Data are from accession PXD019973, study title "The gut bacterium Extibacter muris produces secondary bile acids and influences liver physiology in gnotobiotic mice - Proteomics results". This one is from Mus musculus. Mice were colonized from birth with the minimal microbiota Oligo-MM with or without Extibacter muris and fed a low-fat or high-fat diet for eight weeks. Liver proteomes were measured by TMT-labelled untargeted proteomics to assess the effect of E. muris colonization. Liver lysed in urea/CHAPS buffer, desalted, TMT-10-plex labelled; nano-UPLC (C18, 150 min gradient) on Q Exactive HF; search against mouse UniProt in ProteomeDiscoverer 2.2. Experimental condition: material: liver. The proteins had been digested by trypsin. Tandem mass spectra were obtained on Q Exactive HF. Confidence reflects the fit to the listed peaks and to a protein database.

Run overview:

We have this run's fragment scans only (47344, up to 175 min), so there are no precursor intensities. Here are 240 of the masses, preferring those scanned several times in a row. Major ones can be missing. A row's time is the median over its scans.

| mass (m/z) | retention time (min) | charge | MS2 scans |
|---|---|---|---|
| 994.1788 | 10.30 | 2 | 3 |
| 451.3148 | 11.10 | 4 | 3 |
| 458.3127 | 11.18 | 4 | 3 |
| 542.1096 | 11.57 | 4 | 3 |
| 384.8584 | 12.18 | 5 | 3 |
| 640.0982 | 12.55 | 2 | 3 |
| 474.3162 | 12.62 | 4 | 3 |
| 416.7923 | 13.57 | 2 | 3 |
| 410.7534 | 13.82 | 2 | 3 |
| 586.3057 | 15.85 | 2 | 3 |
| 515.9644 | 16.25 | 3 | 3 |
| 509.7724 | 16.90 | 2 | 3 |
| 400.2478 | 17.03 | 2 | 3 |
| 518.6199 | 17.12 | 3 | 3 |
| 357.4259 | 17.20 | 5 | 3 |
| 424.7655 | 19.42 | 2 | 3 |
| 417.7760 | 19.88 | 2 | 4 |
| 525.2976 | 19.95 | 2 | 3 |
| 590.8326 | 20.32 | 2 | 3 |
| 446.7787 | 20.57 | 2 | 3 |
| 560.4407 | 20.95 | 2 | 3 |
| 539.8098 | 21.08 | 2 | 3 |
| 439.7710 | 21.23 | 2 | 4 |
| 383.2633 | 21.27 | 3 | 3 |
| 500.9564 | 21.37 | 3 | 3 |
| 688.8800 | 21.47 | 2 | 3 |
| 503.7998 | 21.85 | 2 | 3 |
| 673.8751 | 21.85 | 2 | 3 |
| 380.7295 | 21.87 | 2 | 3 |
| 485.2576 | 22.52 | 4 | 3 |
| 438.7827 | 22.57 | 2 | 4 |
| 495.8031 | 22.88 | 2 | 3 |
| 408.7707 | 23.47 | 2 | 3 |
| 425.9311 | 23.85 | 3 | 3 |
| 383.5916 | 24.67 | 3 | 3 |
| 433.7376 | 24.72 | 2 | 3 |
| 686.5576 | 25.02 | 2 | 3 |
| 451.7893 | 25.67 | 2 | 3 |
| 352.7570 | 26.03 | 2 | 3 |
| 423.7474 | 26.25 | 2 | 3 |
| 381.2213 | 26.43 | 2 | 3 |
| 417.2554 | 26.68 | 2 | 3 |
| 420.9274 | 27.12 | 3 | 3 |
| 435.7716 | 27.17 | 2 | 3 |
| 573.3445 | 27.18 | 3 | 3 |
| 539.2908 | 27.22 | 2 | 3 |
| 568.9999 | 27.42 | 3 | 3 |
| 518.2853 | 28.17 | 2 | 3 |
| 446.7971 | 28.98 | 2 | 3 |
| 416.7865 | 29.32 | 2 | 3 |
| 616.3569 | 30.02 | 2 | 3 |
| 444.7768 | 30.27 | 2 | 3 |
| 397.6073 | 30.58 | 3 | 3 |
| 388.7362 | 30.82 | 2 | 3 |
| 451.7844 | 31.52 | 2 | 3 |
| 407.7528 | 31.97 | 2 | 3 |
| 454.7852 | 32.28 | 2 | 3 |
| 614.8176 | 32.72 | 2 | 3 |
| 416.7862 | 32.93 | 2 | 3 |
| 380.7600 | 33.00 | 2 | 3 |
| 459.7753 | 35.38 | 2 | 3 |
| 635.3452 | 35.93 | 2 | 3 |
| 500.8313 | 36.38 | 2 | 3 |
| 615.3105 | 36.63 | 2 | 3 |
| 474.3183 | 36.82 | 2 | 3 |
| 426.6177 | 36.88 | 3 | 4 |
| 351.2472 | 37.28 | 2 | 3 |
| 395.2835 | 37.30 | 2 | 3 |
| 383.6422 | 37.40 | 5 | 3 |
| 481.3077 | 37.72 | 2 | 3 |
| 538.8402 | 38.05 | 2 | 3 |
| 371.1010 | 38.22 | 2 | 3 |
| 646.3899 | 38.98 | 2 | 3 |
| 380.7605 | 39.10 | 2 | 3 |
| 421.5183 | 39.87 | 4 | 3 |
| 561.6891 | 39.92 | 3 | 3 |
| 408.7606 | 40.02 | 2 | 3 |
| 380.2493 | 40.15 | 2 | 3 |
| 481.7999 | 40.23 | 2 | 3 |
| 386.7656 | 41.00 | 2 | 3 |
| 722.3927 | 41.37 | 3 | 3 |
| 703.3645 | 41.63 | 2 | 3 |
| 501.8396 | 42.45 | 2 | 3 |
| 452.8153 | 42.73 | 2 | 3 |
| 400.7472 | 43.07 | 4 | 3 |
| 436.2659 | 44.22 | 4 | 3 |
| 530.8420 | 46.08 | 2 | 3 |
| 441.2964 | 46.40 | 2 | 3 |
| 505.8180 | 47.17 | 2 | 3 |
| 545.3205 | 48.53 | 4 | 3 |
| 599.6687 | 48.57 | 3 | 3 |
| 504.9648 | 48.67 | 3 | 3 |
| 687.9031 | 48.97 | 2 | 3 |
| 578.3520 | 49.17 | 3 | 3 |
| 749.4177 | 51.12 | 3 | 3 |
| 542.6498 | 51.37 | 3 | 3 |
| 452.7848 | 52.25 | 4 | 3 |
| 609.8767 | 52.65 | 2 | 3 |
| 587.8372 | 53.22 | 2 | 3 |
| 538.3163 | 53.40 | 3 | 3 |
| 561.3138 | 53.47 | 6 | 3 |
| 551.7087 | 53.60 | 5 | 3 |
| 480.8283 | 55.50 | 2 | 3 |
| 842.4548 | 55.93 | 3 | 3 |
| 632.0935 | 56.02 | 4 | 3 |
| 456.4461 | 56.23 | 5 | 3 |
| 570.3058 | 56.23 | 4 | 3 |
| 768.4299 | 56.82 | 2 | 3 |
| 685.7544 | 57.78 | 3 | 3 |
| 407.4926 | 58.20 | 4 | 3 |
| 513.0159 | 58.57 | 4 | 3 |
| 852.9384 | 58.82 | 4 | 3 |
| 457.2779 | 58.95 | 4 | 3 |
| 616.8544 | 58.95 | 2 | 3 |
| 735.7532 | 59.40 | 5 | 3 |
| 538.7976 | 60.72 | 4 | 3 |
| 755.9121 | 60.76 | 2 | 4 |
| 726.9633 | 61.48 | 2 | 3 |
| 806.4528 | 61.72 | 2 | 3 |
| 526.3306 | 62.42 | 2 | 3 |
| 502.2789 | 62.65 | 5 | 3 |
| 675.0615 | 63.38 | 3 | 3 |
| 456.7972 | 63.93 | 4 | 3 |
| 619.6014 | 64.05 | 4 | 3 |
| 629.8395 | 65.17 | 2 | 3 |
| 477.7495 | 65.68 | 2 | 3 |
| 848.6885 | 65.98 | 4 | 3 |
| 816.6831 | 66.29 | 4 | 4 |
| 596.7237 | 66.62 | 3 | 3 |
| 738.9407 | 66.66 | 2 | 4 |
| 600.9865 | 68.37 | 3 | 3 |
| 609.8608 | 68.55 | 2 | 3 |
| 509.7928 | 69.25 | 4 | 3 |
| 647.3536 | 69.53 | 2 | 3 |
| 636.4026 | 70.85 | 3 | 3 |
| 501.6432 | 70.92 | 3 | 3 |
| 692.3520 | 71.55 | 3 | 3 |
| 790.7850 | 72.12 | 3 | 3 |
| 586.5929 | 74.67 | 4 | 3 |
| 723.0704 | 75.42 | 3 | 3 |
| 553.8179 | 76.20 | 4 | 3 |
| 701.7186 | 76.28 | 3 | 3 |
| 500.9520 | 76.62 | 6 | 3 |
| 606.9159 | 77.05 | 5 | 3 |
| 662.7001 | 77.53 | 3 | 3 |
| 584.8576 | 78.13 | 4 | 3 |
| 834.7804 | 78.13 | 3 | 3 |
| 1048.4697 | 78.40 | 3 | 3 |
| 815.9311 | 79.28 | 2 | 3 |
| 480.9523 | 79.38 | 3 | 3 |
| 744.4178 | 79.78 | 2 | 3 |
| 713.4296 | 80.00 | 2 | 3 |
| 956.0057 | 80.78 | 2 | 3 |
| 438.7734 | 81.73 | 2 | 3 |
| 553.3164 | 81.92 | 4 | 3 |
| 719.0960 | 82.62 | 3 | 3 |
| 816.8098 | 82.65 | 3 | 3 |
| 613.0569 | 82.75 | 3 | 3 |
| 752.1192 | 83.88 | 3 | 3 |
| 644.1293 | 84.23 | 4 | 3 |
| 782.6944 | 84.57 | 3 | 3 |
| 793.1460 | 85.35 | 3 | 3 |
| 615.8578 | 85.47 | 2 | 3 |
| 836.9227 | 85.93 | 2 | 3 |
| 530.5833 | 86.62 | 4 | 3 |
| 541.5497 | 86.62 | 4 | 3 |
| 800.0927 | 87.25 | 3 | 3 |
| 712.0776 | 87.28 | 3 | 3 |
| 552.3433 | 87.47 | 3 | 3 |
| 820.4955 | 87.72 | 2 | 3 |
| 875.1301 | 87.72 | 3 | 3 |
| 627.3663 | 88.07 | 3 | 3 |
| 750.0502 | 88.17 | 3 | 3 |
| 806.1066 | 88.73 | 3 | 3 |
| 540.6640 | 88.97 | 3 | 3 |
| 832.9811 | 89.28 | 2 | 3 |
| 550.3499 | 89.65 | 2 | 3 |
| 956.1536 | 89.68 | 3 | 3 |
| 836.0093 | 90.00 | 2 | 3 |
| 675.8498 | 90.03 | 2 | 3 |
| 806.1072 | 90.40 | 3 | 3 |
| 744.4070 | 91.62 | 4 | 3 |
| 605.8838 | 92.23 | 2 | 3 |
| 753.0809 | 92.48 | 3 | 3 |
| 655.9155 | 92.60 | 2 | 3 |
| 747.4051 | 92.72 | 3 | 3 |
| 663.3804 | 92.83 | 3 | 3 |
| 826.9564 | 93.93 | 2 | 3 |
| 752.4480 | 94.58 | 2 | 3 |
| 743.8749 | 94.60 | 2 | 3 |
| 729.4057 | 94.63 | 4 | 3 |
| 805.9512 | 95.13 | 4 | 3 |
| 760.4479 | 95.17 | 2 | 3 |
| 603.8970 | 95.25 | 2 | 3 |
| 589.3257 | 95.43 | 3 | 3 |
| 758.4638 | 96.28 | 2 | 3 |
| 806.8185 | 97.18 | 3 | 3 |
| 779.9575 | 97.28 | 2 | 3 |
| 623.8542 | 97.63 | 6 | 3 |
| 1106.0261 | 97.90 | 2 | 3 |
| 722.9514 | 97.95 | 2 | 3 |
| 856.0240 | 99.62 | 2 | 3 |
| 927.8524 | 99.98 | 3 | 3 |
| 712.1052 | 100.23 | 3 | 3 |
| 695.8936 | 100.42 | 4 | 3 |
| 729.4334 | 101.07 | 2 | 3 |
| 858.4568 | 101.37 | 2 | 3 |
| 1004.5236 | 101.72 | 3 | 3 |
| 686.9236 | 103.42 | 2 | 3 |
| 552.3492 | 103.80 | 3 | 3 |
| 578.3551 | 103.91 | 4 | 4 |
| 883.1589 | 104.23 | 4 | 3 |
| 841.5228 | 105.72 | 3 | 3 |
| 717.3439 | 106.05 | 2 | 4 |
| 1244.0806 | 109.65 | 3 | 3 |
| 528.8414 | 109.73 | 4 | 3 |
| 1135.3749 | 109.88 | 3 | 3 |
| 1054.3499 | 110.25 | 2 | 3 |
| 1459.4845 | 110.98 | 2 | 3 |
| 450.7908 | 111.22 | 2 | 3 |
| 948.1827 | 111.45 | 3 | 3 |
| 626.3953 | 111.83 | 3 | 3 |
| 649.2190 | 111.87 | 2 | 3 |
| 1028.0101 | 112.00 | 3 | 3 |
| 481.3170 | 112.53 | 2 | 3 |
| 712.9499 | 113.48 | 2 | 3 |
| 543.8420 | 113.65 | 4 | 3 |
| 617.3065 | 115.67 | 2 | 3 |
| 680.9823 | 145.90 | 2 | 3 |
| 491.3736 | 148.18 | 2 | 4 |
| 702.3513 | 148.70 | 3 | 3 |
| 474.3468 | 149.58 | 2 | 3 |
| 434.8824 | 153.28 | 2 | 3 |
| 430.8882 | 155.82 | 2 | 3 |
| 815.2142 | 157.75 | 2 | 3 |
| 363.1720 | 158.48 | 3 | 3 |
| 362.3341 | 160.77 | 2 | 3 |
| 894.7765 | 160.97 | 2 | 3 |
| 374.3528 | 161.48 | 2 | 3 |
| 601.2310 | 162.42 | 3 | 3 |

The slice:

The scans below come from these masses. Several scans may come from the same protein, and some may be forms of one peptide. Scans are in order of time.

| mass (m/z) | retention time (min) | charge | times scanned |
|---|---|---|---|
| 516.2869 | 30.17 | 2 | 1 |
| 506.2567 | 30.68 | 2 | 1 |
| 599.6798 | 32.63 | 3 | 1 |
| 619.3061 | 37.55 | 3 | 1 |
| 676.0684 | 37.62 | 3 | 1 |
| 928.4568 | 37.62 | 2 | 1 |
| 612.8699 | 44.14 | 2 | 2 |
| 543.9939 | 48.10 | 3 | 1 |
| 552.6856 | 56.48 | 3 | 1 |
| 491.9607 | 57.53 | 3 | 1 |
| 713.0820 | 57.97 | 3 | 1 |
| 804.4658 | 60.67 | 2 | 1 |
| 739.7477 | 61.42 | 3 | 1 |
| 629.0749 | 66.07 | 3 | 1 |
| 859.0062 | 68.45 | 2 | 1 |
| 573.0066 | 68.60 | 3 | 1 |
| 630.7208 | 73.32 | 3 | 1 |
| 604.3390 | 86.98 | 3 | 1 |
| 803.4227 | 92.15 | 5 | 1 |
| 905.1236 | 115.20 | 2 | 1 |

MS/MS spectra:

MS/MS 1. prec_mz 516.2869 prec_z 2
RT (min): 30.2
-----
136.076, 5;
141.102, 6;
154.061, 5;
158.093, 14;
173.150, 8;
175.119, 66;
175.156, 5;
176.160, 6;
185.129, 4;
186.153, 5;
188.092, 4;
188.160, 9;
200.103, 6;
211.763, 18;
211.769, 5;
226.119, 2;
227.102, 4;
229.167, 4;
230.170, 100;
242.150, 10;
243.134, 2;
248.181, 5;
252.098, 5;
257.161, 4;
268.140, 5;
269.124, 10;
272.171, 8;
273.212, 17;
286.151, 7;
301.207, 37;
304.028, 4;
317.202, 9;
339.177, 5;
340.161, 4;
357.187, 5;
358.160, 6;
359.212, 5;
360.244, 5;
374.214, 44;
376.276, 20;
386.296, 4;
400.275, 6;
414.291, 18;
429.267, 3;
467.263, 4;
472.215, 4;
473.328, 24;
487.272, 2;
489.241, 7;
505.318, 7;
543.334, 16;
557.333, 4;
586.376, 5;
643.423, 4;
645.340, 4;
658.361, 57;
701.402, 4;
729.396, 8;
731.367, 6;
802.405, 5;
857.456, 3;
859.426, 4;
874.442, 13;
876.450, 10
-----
Rank 1: [+229.1629]-ALEDAQR
Chance of being right: 0.80
Other candidates: none
Protein: Early endosome antigen 1 (Eea1, Q8BL66), if the peptide is right
Peak assignments:
mz,ion
230.170,tag ion
175.119,y1
658.361,b4
374.214,y3
301.207,b1
414.291,b2
273.212,a1
543.334,b3
158.093,y1-NH3
729.396,b5
489.241,y4
286.151,y2-NH3
200.103,int. AQ
731.367,y6
358.160,int. LED
357.187,y3-NH3
472.215,y4-NH3
386.296,a2
701.402,a5
857.456,b6
243.134,int. LE

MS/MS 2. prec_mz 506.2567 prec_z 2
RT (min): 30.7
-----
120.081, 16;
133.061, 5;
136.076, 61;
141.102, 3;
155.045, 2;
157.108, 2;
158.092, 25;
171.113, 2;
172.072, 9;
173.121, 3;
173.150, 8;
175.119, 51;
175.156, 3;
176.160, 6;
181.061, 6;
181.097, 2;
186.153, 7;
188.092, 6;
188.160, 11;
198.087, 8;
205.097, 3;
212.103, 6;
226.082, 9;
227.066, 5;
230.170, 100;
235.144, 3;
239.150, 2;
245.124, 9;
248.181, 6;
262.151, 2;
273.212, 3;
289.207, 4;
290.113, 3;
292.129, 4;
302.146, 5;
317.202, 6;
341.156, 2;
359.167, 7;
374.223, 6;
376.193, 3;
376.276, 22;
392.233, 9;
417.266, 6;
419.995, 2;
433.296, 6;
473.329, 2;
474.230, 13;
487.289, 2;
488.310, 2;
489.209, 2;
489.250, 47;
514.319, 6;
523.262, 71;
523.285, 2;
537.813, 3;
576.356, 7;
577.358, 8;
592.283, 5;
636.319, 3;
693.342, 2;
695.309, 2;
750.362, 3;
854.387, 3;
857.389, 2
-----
Rank 1: [+229.1629]-SGN[+0.9840]FGGSR
Chance of being right: 0.99
Other candidates: none
Protein: Heterogeneous nuclear ribonucleoproteins A2/B1 (Hnrnpa2b1, O88569)
Peak assignments:
mz,ion
230.170,tag ion
523.262,y5
175.119,y1
489.250,b3
158.092,y1-NH3
120.081,immonium F
245.124,y2-NH3
359.167,y4-NH3
317.202,b1
374.223,b2
302.146,y3-NH3
289.207,a1
636.319,b4
376.193,y4
205.097,int. FG
750.362,b6
693.342,b5
157.108,y1-H2O
695.309,y7
262.151,y2

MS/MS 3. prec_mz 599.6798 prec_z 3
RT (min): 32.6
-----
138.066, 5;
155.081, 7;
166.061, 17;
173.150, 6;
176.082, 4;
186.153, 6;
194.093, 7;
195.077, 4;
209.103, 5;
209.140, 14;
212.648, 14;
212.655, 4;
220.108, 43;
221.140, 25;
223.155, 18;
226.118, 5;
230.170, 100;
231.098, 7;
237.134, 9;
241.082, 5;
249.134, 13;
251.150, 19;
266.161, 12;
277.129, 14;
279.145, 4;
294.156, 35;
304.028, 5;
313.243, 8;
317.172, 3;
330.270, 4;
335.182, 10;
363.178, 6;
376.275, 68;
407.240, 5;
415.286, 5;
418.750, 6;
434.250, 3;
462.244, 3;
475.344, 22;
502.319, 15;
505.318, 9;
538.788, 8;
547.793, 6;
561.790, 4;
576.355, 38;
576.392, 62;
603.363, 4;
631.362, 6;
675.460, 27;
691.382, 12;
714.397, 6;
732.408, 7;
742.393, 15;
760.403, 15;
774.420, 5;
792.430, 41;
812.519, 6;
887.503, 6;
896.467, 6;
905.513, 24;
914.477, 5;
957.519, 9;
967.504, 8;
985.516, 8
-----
Rank 1: EESGK[+229.1629]PGAHVTVK[+229.1629]
Chance of being right: 0.99
Other candidates: none
Protein: Heterogeneous nuclear ribonucleoproteins A2/B1 (Hnrnpa2b1, O88569)
Peak assignments:
mz,ion
230.170,tag ion
376.275,y1
576.392,y3
675.460,y4
475.344,y2
742.393,b5-H2O
760.403,b5
502.319,int. SGK[+229.1629]
957.519,a8
985.516,b8
967.504,b8-H2O
732.408,a5
231.098,a2
631.362,int. ESGK[+229.1629]
812.519,y5
896.467,b7-H2O
363.178,int. PGAH
914.477,b7
241.082,b2-H2O
226.118,int. PGA
561.790,b9²⁺
462.244,int. PGAHV

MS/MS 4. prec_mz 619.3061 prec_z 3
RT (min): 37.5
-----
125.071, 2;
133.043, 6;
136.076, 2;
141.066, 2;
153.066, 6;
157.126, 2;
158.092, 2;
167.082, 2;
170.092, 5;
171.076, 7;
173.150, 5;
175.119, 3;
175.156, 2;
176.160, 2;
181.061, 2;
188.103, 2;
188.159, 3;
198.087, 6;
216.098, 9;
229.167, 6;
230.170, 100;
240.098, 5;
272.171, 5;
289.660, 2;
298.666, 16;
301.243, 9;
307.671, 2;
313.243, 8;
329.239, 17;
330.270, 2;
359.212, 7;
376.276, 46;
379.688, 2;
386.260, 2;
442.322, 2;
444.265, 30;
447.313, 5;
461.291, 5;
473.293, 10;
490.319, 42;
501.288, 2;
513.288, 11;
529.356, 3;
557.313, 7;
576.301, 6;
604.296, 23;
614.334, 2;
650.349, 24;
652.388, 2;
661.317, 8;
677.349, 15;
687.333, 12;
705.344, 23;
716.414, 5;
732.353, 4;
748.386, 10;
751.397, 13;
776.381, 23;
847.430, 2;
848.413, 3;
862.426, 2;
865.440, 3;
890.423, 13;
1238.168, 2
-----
Rank 1: [+229.1629]-VDC[+57.0215]TANTNTC[+57.0215]NK[+229.1629]
Chance of being right: 0.99
Other candidates: none
Protein: Protein disulfide-isomerase A3 (Pdia3, P27773)
Peak assignments:
mz,ion
230.170,tag ion
376.276,y1
490.319,y2
444.265,b2
650.349,y3
604.296,b3
776.381,b5
705.344,b4
329.239,b1
677.349,a4
751.397,y4
890.423,b6
687.333,b4-H2O
748.386,a5
473.293,y2-NH3
301.243,a1
216.098,int. NT
133.043,immonium C(cam)
576.301,a3
198.087,int. NT-H2O
848.413,y5-NH3
865.440,y5
862.426,a6
188.103,int. NT-CO
847.430,y5-H2O

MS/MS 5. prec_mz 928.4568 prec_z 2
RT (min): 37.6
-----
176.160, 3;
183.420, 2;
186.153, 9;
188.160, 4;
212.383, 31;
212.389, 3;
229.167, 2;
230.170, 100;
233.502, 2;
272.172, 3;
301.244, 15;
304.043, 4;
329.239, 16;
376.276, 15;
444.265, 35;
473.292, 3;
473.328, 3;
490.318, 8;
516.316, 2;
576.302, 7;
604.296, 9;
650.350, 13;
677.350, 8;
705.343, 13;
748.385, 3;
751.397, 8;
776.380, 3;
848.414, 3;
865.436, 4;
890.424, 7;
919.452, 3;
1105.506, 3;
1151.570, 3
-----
Same neutral mass as scan 4, at another charge and at about the same time. The peaks in common include scan 4's b4, b5, b6, y1, y2, y3, y4 and y5.
Rank 1: [+229.1629]-VDC[+57.0215]TANTNTC[+57.0215]NK[+229.1629]
Chance of being right: 0.99
Other candidates: none
Protein: Protein disulfide-isomerase A3 (Pdia3, P27773)
Peak assignments:
mz,ion
230.170,tag ion
444.265,b2
329.239,b1
301.244,a1
376.276,y1
705.343,b4
650.350,y3
604.296,b3
677.350,a4
490.318,y2
751.397,y4
576.302,a3
890.424,b6
865.436,y5
748.385,a5
848.414,y5-NH3
776.380,b5
919.452,p-H2O²⁺
1151.570,y8
1105.506,b8
473.292,y2-NH3

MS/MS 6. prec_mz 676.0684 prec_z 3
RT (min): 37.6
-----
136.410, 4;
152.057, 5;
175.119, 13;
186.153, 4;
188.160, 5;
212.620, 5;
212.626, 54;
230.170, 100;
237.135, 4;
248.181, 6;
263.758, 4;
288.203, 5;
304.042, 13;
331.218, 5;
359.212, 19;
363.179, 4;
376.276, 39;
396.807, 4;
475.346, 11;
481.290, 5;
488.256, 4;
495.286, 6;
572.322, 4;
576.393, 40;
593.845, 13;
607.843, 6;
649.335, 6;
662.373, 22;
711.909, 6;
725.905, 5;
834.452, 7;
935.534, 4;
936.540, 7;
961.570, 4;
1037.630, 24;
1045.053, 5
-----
Compared with scan 3, the neutral mass is about 229.17 Da heavier. Shared peaks include that scan's y1, y2 and y3.
Rank 1: [+229.1629]-EESGK[+229.1629]PGAHVTVK[+229.1629]
Chance of being right: 0.99
Other candidates: none
Protein: Heterogeneous nuclear ribonucleoproteins A2/B1 (Hnrnpa2b1, O88569)
Peak assignments:
mz,ion
230.170,tag ion
576.393,y3
376.276,y1
1037.630,y8
359.212,b1
475.346,y2
495.286,b5²⁺
607.843,b8²⁺
331.218,a1
725.905,b10²⁺
572.322,b7²⁺
488.256,b2
363.179,int. PGAH

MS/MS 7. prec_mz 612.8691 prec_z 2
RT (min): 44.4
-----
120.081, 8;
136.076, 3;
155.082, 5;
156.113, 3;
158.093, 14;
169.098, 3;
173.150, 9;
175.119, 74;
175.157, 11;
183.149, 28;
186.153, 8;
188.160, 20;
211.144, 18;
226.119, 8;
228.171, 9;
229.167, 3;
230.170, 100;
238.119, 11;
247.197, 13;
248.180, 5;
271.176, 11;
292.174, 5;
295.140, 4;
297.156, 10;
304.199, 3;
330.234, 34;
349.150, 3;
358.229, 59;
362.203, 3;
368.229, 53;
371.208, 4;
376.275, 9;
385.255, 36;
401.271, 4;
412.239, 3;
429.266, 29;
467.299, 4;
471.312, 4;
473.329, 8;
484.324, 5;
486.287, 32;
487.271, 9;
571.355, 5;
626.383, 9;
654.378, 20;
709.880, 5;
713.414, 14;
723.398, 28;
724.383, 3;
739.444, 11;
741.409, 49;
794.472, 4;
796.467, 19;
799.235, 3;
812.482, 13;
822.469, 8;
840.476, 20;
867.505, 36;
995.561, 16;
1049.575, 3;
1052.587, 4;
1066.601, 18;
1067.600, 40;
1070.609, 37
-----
Rank 1: [+229.1629]-QAGPASVPLR
Chance of being right: 0.99
Other candidates: none
Protein: Protein disulfide-isomerase A3 (Pdia3, P27773)
Peak assignments:
mz,ion
230.170,tag ion
175.119,y1
358.229,b1
368.229,y3-NH3
741.409,b6
867.505,y9
385.255,y3
330.234,a1
486.287,b3
429.266,b2
183.149,int. PL-CO
723.398,b6-H2O
654.378,b5
840.476,b7
796.467,y8
211.144,int. PL
713.414,a6
158.093,y1-NH3
812.482,a7
739.444,y7
271.176,y2-NH3
297.156,int. AGPA
626.383,a5
226.119,int. AGP
822.469,b7-H2O
484.324,y4
155.082,int. GP
571.355,y5
401.271,a2
467.299,y4-NH3
724.383,b6-NH3
412.239,b2-NH3
169.098,int. PA

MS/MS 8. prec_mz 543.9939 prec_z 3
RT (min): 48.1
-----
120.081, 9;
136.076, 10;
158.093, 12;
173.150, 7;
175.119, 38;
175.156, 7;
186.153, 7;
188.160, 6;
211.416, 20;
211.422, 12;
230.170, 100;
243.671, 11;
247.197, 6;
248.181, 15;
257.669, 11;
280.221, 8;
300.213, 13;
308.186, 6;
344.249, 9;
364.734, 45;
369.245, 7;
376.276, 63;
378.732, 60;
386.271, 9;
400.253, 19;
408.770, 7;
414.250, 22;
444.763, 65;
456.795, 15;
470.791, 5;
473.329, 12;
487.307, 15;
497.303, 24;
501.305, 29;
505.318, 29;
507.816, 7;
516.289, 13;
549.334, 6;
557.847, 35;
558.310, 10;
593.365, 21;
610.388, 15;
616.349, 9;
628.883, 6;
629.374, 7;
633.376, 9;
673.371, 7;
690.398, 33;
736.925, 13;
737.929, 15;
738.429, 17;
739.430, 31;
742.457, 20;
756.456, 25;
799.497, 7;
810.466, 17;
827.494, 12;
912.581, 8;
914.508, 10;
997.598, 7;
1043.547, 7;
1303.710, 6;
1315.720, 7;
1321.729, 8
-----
Rank 1: [+229.1629]-RQLEALGQEK[+229.1629]
Chance of being right: 0.99
Other candidates: none
Protein: Keratin, type II cytoskeletal 8 (Krt8, P11679) (or a close relative)
Peak assignments:
mz,ion
230.170,tag ion
376.276,y1
378.732,b4²⁺
690.398,y4
739.430,b4-NH3
505.318,y2
756.456,b4
497.303,b2-NH3
414.250,b5²⁺
810.466,b5-NH3
610.388,b3-NH3
487.307,y2-H2O
827.494,b5
257.669,b2²⁺
633.376,y3
386.271,b1
616.349,y3-NH3
799.497,a5
673.371,y4-NH3
997.598,b7
308.186,y3-H2O²⁺
470.791,b6²⁺

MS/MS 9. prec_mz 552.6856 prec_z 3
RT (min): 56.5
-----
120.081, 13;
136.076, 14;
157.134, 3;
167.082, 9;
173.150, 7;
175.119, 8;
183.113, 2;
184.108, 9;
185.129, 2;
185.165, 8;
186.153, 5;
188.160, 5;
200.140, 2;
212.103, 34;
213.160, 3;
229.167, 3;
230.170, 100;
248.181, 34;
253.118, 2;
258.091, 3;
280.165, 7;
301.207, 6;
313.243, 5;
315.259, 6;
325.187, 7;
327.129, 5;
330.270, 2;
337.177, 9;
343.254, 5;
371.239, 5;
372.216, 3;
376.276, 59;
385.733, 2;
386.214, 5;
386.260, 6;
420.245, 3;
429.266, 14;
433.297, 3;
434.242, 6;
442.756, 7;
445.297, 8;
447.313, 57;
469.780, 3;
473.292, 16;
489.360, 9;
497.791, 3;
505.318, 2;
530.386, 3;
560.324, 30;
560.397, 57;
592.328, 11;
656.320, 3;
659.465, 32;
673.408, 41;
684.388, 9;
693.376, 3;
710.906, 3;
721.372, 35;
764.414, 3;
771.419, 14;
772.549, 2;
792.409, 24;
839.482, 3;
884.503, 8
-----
Rank 1: LSK[+229.1629]DPNIVIAK[+229.1629]
Chance of being right: 0.99
Other candidates: none
Protein: Protein disulfide-isomerase A3 (Pdia3, P27773)
Peak assignments:
mz,ion
230.170,tag ion
376.276,y1
560.397,y3
447.313,y2
673.408,b4
659.465,y4
560.324,int. SK[+229.1629]D
684.388,int. K[+229.1629]DPN
884.503,b6
442.756,b6²⁺
325.187,int. PNI
434.242,b6-NH3²⁺
327.129,int. DPN
530.386,a3
772.549,y5
183.113,b2-H2O
385.733,b5²⁺

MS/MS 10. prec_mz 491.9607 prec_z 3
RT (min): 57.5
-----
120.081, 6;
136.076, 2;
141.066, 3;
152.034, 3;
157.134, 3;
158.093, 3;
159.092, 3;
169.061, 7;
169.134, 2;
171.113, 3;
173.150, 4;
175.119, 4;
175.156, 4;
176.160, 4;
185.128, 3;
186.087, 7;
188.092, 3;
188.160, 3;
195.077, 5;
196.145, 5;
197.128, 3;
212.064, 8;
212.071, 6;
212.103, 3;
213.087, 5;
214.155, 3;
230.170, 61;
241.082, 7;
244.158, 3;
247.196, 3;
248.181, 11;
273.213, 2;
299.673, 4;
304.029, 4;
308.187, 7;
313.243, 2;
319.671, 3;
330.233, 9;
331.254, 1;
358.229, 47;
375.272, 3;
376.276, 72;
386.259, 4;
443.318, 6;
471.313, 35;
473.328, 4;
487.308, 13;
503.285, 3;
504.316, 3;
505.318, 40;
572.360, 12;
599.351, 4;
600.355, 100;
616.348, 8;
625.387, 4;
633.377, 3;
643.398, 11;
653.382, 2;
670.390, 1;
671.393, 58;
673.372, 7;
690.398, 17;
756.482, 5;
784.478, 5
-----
Relative to scan 8, the neutral mass is about 156.10 Da lighter. Shared peaks include that scan's y1, y2, y3 and y4. Moved by the same mass: scan 8's b4 to 600.355 (b3 here), b5 to 671.393 (b4 here).
Rank 1: [+229.1629]-QLEALGQEK[+229.1629]
Chance of being right: 0.99
Other candidates: none
Protein: Keratin, type II cytoskeletal 8 (Krt8, P11679) (or a close relative)
Peak assignments:
mz,ion
600.355,b3
376.276,y1
230.170,tag ion
671.393,b4
358.229,b1
505.318,y2
471.313,b2
690.398,y4
487.308,y2-H2O
572.360,a3
643.398,a4
330.233,a1
616.348,y3-NH3
308.187,y3-H2O²⁺
673.372,y4-NH3
186.087,int. GQ
443.318,a2
784.478,b5
756.482,a5
185.128,int. AL
244.158,y2-H2O²⁺
171.113,int. LG
633.377,y3
157.134,int. AL-CO
158.093,int. GQ-CO
653.382,b4-H2O

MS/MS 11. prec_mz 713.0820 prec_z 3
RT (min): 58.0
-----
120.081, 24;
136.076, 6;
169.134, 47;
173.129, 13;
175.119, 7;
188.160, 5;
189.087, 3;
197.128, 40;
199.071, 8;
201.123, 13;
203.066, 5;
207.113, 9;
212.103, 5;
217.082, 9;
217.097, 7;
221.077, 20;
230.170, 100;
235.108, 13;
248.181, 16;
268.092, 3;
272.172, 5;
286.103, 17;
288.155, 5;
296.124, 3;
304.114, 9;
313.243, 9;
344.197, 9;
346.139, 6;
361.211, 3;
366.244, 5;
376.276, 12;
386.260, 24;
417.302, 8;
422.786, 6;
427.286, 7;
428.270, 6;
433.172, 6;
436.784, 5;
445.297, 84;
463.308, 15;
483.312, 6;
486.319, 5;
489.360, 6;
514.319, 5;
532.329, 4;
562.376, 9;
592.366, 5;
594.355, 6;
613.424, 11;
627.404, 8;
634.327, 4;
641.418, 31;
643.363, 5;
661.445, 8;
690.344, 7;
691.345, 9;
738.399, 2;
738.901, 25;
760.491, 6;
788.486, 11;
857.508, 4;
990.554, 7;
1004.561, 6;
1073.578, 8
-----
Rank 1: [+229.1629]-DGK[+229.1629]LVSESSDVVSK[+229.1629]
Chance of being right: 0.99
Other candidates: none
Protein: Keratin, type II cytoskeletal 8 (Krt8, P11679) (or a close relative)
Peak assignments:
mz,ion
230.170,tag ion
445.297,y2-H2O
738.901,b10²⁺
286.103,int. SES-H2O
463.308,y2
376.276,y1
562.376,y3
304.114,int. SES
661.445,y4
594.355,b7²⁺
428.270,b4-NH3²⁺
436.784,b4²⁺
486.319,b5²⁺

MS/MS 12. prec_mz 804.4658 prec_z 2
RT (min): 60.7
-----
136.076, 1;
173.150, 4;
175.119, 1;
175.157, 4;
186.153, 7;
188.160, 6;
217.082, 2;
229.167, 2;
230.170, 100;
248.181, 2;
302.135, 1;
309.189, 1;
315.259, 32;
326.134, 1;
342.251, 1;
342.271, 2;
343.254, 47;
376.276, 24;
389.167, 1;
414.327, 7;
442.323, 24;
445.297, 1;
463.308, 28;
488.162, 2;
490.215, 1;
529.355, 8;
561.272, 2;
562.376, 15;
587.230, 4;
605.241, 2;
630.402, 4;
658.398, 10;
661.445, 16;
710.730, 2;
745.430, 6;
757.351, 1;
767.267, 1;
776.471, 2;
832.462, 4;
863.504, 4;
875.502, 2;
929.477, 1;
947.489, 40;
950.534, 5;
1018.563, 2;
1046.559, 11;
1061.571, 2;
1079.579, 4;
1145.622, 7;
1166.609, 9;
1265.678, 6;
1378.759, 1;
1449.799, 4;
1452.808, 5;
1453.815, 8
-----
Relative to scan 11, this peptide measures about 529.31 Da lighter. Shared peaks include that scan's y1, y2, y3 and y4.
Rank 1: [+229.1629]-LVSESSDVVSK[+229.1629]
Chance of being right: 0.99
Other candidates: none
Protein: Keratin, type II cytoskeletal 8 (Krt8, P11679) (or a close relative)
Peak assignments:
mz,ion
230.170,tag ion
343.254,b1
947.489,b7
315.259,a1
463.308,y2
442.323,b2
376.276,y1
661.445,y4
562.376,y3
1046.559,b8
658.398,b4
1166.609,y9
529.355,b3
414.327,a2
1145.622,b9
1265.678,y10
745.430,b5
950.534,y7
863.504,y6
630.402,a4
832.462,b6
1079.579,y8
1018.563,a8
776.471,y5
217.082,int. SE
1061.571,y8-H2O
929.477,b7-H2O
389.167,int. SSDV
445.297,y2-H2O
302.135,int. SDV

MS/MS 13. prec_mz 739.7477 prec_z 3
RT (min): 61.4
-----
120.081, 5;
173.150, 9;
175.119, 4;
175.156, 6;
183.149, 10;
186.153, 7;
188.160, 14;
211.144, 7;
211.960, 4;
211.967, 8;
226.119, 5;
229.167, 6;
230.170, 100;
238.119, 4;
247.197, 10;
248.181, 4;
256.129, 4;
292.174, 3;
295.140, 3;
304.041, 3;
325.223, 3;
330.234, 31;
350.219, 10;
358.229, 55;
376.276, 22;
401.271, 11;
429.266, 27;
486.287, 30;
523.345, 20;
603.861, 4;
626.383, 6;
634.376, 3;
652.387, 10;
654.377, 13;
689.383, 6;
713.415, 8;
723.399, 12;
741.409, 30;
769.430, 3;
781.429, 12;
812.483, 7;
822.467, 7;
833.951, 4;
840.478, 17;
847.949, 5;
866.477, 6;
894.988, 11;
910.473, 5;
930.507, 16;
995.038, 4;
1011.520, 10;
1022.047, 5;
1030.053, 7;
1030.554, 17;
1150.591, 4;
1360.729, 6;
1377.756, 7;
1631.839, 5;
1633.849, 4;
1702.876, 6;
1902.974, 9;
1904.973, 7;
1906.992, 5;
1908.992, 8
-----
Relative to scan 7, this peptide measures about 992.50 Da heavier. Recurring here: scan 7's b1, b2, b3, b5, b6 and b7. Moved by the same mass: scan 7's y3 to 1377.756 (y9 here).
Rank 1: [+229.1629]-QAGPASVPLRTEEEFK[+229.1629]
Chance of being right: 0.99
Other candidates: none
Protein: Protein disulfide-isomerase A3 (Pdia3, P27773)
Peak assignments:
mz,ion
230.170,tag ion
358.229,b1
330.234,a1
486.287,b3
741.409,b6
429.266,b2
376.276,y1
523.345,y2
840.478,b7
930.507,y15²⁺
654.377,b5
723.399,b6-H2O
781.429,y4
894.988,y14²⁺
401.271,a2
183.149,int. PL-CO
1011.520,y6
652.387,y3
713.415,a6
1377.756,y9
822.467,b7-H2O
211.144,int. PL
812.483,a7
689.383,y9²⁺
1360.729,y9-NH3
626.383,a5
866.477,y13²⁺
847.949,b14²⁺
120.081,immonium F
910.473,y5
226.119,int. AGP
1150.591,y7-NH3
238.119,int. PAS-H2O
256.129,int. PAS
603.861,b10²⁺
634.376,y3-H2O

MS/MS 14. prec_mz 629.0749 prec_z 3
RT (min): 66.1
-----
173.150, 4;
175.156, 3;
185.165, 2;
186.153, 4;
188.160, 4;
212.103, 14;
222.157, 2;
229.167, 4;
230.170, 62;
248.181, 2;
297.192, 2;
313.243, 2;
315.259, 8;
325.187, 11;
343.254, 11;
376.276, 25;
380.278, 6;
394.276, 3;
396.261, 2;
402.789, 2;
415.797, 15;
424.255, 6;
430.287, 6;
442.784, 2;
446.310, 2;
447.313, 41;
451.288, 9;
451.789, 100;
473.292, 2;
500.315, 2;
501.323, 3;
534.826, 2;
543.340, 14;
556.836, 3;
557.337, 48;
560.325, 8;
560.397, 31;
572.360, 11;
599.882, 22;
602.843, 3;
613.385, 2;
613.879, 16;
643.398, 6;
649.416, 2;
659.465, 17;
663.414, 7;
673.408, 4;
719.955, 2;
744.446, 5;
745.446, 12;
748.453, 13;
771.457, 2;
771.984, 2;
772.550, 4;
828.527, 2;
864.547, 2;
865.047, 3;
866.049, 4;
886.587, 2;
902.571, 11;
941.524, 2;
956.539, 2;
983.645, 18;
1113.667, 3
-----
Compared with scan 9, the neutral mass is about 229.17 Da heavier. Recurring here: scan 9's y1, y2, y3, y4 and y5. Moved by the same mass, divided by the ion's charge: scan 9's b4 to 902.571, b5²⁺ to 500.315, b6 to 1113.667, b6²⁺ to 557.337.
Rank 1: [+229.1629]-LSK[+229.1629]DPNIVIAK[+229.1629]
Chance of being right: 0.99
Other candidates: none
Protein: Protein disulfide-isomerase A3 (Pdia3, P27773)
Peak assignments:
mz,ion
451.789,b4²⁺
230.170,tag ion
557.337,b6²⁺
447.313,y2
560.397,y3
376.276,y1
983.645,y7
659.465,y4
613.879,b7²⁺
212.103,int. PN
343.254,b1
325.187,int. PNI
902.571,b4
560.325,int. SK[+229.1629]D
315.259,a1
663.414,b8²⁺
424.255,int. PNIV
430.287,b2
772.550,y5
394.276,b3²⁺
1113.667,b6
500.315,b5²⁺
442.784,b4-H2O²⁺
771.984,y10²⁺
719.955,b9²⁺
473.292,int. K[+229.1629]D
886.587,y6

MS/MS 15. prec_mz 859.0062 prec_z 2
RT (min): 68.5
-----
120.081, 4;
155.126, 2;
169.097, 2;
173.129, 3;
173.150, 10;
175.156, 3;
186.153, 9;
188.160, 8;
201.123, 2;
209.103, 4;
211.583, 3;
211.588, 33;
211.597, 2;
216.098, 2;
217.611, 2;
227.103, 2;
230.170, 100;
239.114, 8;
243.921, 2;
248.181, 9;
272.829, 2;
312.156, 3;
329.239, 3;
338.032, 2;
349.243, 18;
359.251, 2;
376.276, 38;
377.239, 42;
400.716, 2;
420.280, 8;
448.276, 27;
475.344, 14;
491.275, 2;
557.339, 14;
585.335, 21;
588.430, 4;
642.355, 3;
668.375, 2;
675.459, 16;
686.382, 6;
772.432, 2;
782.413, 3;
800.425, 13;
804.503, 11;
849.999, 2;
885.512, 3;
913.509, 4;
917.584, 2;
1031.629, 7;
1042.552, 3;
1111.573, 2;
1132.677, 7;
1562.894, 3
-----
Rank 1: [+229.1629]-FAHTNIESLVK[+229.1629]
Chance of being right: 0.99
Other candidates: none
Protein: Protein disulfide-isomerase A3 (Pdia3, P27773)
Peak assignments:
mz,ion
230.170,tag ion
377.239,b1
376.276,y1
448.276,b2
585.335,b3
349.243,a1
675.459,y4
557.339,a3
475.344,y2
800.425,b5
804.503,y5
420.280,a2
239.114,int. HT
1132.677,y8
1031.629,y7
686.382,b4
209.103,int. AH
120.081,immonium F
588.430,y3
913.509,b6
173.129,int. SL-CO
782.413,b5-H2O
885.512,a6
1042.552,b7
668.375,b4-H2O
917.584,y6
849.999,p-H2O²⁺
772.432,a5
1111.573,b8-H2O
400.716,b5²⁺
359.251,y1-NH3
201.123,int. SL
216.098,int. TN

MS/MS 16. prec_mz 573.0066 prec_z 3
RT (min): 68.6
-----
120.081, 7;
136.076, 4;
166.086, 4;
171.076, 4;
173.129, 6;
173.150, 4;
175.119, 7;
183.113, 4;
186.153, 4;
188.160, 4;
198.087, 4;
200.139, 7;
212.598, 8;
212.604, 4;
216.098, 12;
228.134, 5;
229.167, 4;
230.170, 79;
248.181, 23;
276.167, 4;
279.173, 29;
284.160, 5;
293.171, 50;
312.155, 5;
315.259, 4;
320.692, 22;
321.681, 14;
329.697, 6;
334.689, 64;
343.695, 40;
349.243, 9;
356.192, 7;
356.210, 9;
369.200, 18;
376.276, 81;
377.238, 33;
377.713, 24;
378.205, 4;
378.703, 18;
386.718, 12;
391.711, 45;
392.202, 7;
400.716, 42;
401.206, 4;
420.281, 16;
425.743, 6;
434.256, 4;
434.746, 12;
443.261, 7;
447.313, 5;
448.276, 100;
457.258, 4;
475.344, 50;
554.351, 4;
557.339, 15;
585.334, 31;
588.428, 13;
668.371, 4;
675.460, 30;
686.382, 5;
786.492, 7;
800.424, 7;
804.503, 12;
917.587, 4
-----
Same neutral mass as scan 15, at another charge and at about the same time. The peaks in common include scan 15's b5, b5²⁺, y1, y2, y3, y4, y5 and y6.
Rank 1: [+229.1629]-FAHTNIESLVK[+229.1629]
Chance of being right: 0.99
Other candidates: none
Protein: Protein disulfide-isomerase A3 (Pdia3, P27773)
Peak assignments:
mz,ion
448.276,b2
376.276,y1
230.170,tag ion
334.689,b4-H2O²⁺
475.344,y2
293.171,b3²⁺
391.711,b5-H2O²⁺
400.716,b5²⁺
343.695,b4²⁺
377.238,b1
585.334,b3
675.460,y4
420.281,a2
557.339,a3
588.428,y3
216.098,int. TN
804.503,y5
349.243,a1
786.492,y5-H2O
120.081,immonium F
392.202,b5-NH3²⁺
200.139,int. NI-CO
800.424,b5
686.382,b4
228.134,int. NI
917.587,y6
668.371,b4-H2O
457.258,b6²⁺
198.087,int. TN-H2O

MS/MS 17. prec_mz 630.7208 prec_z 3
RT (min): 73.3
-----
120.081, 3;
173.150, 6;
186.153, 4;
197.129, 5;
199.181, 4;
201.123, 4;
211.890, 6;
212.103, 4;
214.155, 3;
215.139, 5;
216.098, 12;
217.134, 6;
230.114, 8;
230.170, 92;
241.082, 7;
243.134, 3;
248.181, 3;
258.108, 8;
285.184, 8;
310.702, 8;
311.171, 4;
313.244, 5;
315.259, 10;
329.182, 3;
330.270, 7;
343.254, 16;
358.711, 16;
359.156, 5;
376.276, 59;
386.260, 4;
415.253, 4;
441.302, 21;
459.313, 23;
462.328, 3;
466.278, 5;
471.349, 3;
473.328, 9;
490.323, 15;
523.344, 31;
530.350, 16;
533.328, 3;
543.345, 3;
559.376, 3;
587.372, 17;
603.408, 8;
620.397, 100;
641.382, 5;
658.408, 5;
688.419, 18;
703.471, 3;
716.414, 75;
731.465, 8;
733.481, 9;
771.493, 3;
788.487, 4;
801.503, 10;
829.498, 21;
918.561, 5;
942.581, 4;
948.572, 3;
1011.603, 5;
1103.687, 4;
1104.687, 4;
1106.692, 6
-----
Rank 1: K[+229.1629]TQEILSQLPFK[+229.1629]
Chance of being right: 0.98
Other candidates: none
Protein: Glutaredoxin-1 (Glrx, Q9QUH0)
Peak assignments:
mz,ion
620.397,y3
230.170,tag ion
716.414,b4
376.276,y1
523.344,y2
459.313,b2
441.302,b2-H2O
829.498,b5
688.419,a4
587.372,b3
358.711,b4²⁺
216.098,int. SQ
801.503,a5
733.481,y4
258.108,int. QE
230.114,int. TQ
285.184,b3-H2O²⁺
310.702,y3²⁺
330.270,a1
359.156,int. TQE
215.139,int. EI-CO
466.278,y6-NH3²⁺
1011.603,b7-H2O
942.581,b6
415.253,b5²⁺
201.123,int. LS
311.171,int. LSQ-H2O
212.103,int. TQ-H2O
329.182,int. LSQ
243.134,int. EI
948.572,y6
120.081,immonium F
559.376,a3

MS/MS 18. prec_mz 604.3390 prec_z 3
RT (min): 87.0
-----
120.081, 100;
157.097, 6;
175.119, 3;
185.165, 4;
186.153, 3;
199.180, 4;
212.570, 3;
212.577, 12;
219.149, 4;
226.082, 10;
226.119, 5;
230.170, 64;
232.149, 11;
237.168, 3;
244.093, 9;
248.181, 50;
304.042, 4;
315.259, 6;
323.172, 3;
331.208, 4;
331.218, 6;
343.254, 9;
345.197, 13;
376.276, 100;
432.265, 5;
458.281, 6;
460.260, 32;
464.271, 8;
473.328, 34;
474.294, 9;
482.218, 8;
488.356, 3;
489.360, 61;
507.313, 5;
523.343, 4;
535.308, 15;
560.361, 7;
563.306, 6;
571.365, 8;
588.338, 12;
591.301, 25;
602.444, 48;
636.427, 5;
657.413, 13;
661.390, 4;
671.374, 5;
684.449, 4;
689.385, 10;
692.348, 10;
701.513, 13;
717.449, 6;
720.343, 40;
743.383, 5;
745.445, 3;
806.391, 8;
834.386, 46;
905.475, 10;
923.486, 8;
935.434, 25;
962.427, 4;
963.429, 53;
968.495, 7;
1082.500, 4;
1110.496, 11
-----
Rank 1: [+229.1629]-TEMENEFVLIK[+229.1629]
Chance of being right: 0.99
Other candidates: none
Protein: Keratin, type II cytoskeletal 8 (Krt8, P11679) (or a close relative)
Peak assignments:
mz,ion
120.081,immonium F
376.276,y1
230.170,tag ion
489.360,y2
963.429,b6
602.444,y3
834.386,b5
720.343,b4
460.260,b2
591.301,b3
935.434,a6
701.513,y4
1110.496,b7
226.082,int. EN-H2O
692.348,a4
244.093,int. EN
806.391,a5
563.306,a3
331.218,b1
432.265,a2
1082.500,a7
Likely interfering peptide: [+229.1629]-FSAPLPPQPWEGVR (3+), giving y1 175.119, y3 331.208, b2 464.271, b3 535.308, y6 743.383, b5 745.445, y8 968.495

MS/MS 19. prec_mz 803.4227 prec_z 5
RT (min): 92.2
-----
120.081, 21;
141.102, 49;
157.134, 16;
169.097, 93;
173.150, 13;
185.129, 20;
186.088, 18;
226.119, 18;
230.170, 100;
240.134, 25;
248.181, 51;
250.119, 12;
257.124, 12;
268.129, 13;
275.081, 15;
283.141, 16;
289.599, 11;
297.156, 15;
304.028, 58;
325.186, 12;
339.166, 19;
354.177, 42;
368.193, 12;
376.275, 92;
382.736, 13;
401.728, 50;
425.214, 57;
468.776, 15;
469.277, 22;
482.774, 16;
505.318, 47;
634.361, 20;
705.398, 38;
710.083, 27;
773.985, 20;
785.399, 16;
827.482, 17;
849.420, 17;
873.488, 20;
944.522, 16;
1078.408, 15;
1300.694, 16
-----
Rank 1: unidentified

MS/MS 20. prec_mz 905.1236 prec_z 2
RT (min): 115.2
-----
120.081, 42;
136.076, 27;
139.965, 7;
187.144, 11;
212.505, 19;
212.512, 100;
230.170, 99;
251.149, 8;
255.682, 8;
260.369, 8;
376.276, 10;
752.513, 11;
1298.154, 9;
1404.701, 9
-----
Rank 1: not identified

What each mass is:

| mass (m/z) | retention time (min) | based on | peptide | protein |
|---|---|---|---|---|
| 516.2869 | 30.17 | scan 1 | [+229.1629]-ALEDAQR (uncertain) | Eea1, if the peptide is right |
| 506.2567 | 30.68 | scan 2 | [+229.1629]-SGN[+0.9840]FGGSR | Hnrnpa2b1 |
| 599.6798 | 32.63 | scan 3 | EESGK[+229.1629]PGAHVTVK[+229.1629] | Hnrnpa2b1 |
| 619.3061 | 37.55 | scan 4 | [+229.1629]-VDC[+57.0215]TANTNTC[+57.0215]NK[+229.1629] | Pdia3 |
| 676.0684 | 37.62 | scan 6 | [+229.1629]-EESGK[+229.1629]PGAHVTVK[+229.1629] | Hnrnpa2b1 |
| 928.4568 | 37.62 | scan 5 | [+229.1629]-VDC[+57.0215]TANTNTC[+57.0215]NK[+229.1629] | Pdia3 |
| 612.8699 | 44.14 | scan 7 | [+229.1629]-QAGPASVPLR | Pdia3 |
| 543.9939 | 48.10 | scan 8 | [+229.1629]-RQLEALGQEK[+229.1629] | Krt8 (or a close relative) |
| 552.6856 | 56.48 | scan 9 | LSK[+229.1629]DPNIVIAK[+229.1629] | Pdia3 |
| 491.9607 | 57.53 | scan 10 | [+229.1629]-QLEALGQEK[+229.1629] | Krt8 (or a close relative) |
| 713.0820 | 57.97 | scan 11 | [+229.1629]-DGK[+229.1629]LVSESSDVVSK[+229.1629] | Krt8 (or a close relative) |
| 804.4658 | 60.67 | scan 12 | [+229.1629]-LVSESSDVVSK[+229.1629] | Krt8 (or a close relative) |
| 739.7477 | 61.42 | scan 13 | [+229.1629]-QAGPASVPLRTEEEFK[+229.1629] | Pdia3 |
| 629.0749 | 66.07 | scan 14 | [+229.1629]-LSK[+229.1629]DPNIVIAK[+229.1629] | Pdia3 |
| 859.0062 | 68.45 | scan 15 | [+229.1629]-FAHTNIESLVK[+229.1629] | Pdia3 |
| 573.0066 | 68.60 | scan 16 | [+229.1629]-FAHTNIESLVK[+229.1629] | Pdia3 |
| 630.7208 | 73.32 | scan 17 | K[+229.1629]TQEILSQLPFK[+229.1629] | Glrx |
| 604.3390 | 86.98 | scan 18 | [+229.1629]-TEMENEFVLIK[+229.1629] | Krt8 (or a close relative) |
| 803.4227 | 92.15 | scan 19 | no label | - |
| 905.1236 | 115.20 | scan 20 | no label | - |

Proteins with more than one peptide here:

- Scans 2, 3 and 6: 2 peptides of Heterogeneous nuclear ribonucleoproteins A2/B1 (Hnrnpa2b1, O88569). These scans cover residues 100-112 and 318-325 of its 353 residues.
- Scans 4, 5, 7, 9, 13, 14, 15 and 16: 5 peptides of Protein disulfide-isomerase A3 (Pdia3, P27773). These scans cover residues 83-94, 131-146, 184-194 and 423-433 of its 505 residues.
- Scans 8, 10, 11, 12 and 18: 5 peptides of Keratin, type II cytoskeletal 8 (Krt8, P11679). These scans cover residues 155-164, 193-203 and 477-490 of its 490 residues.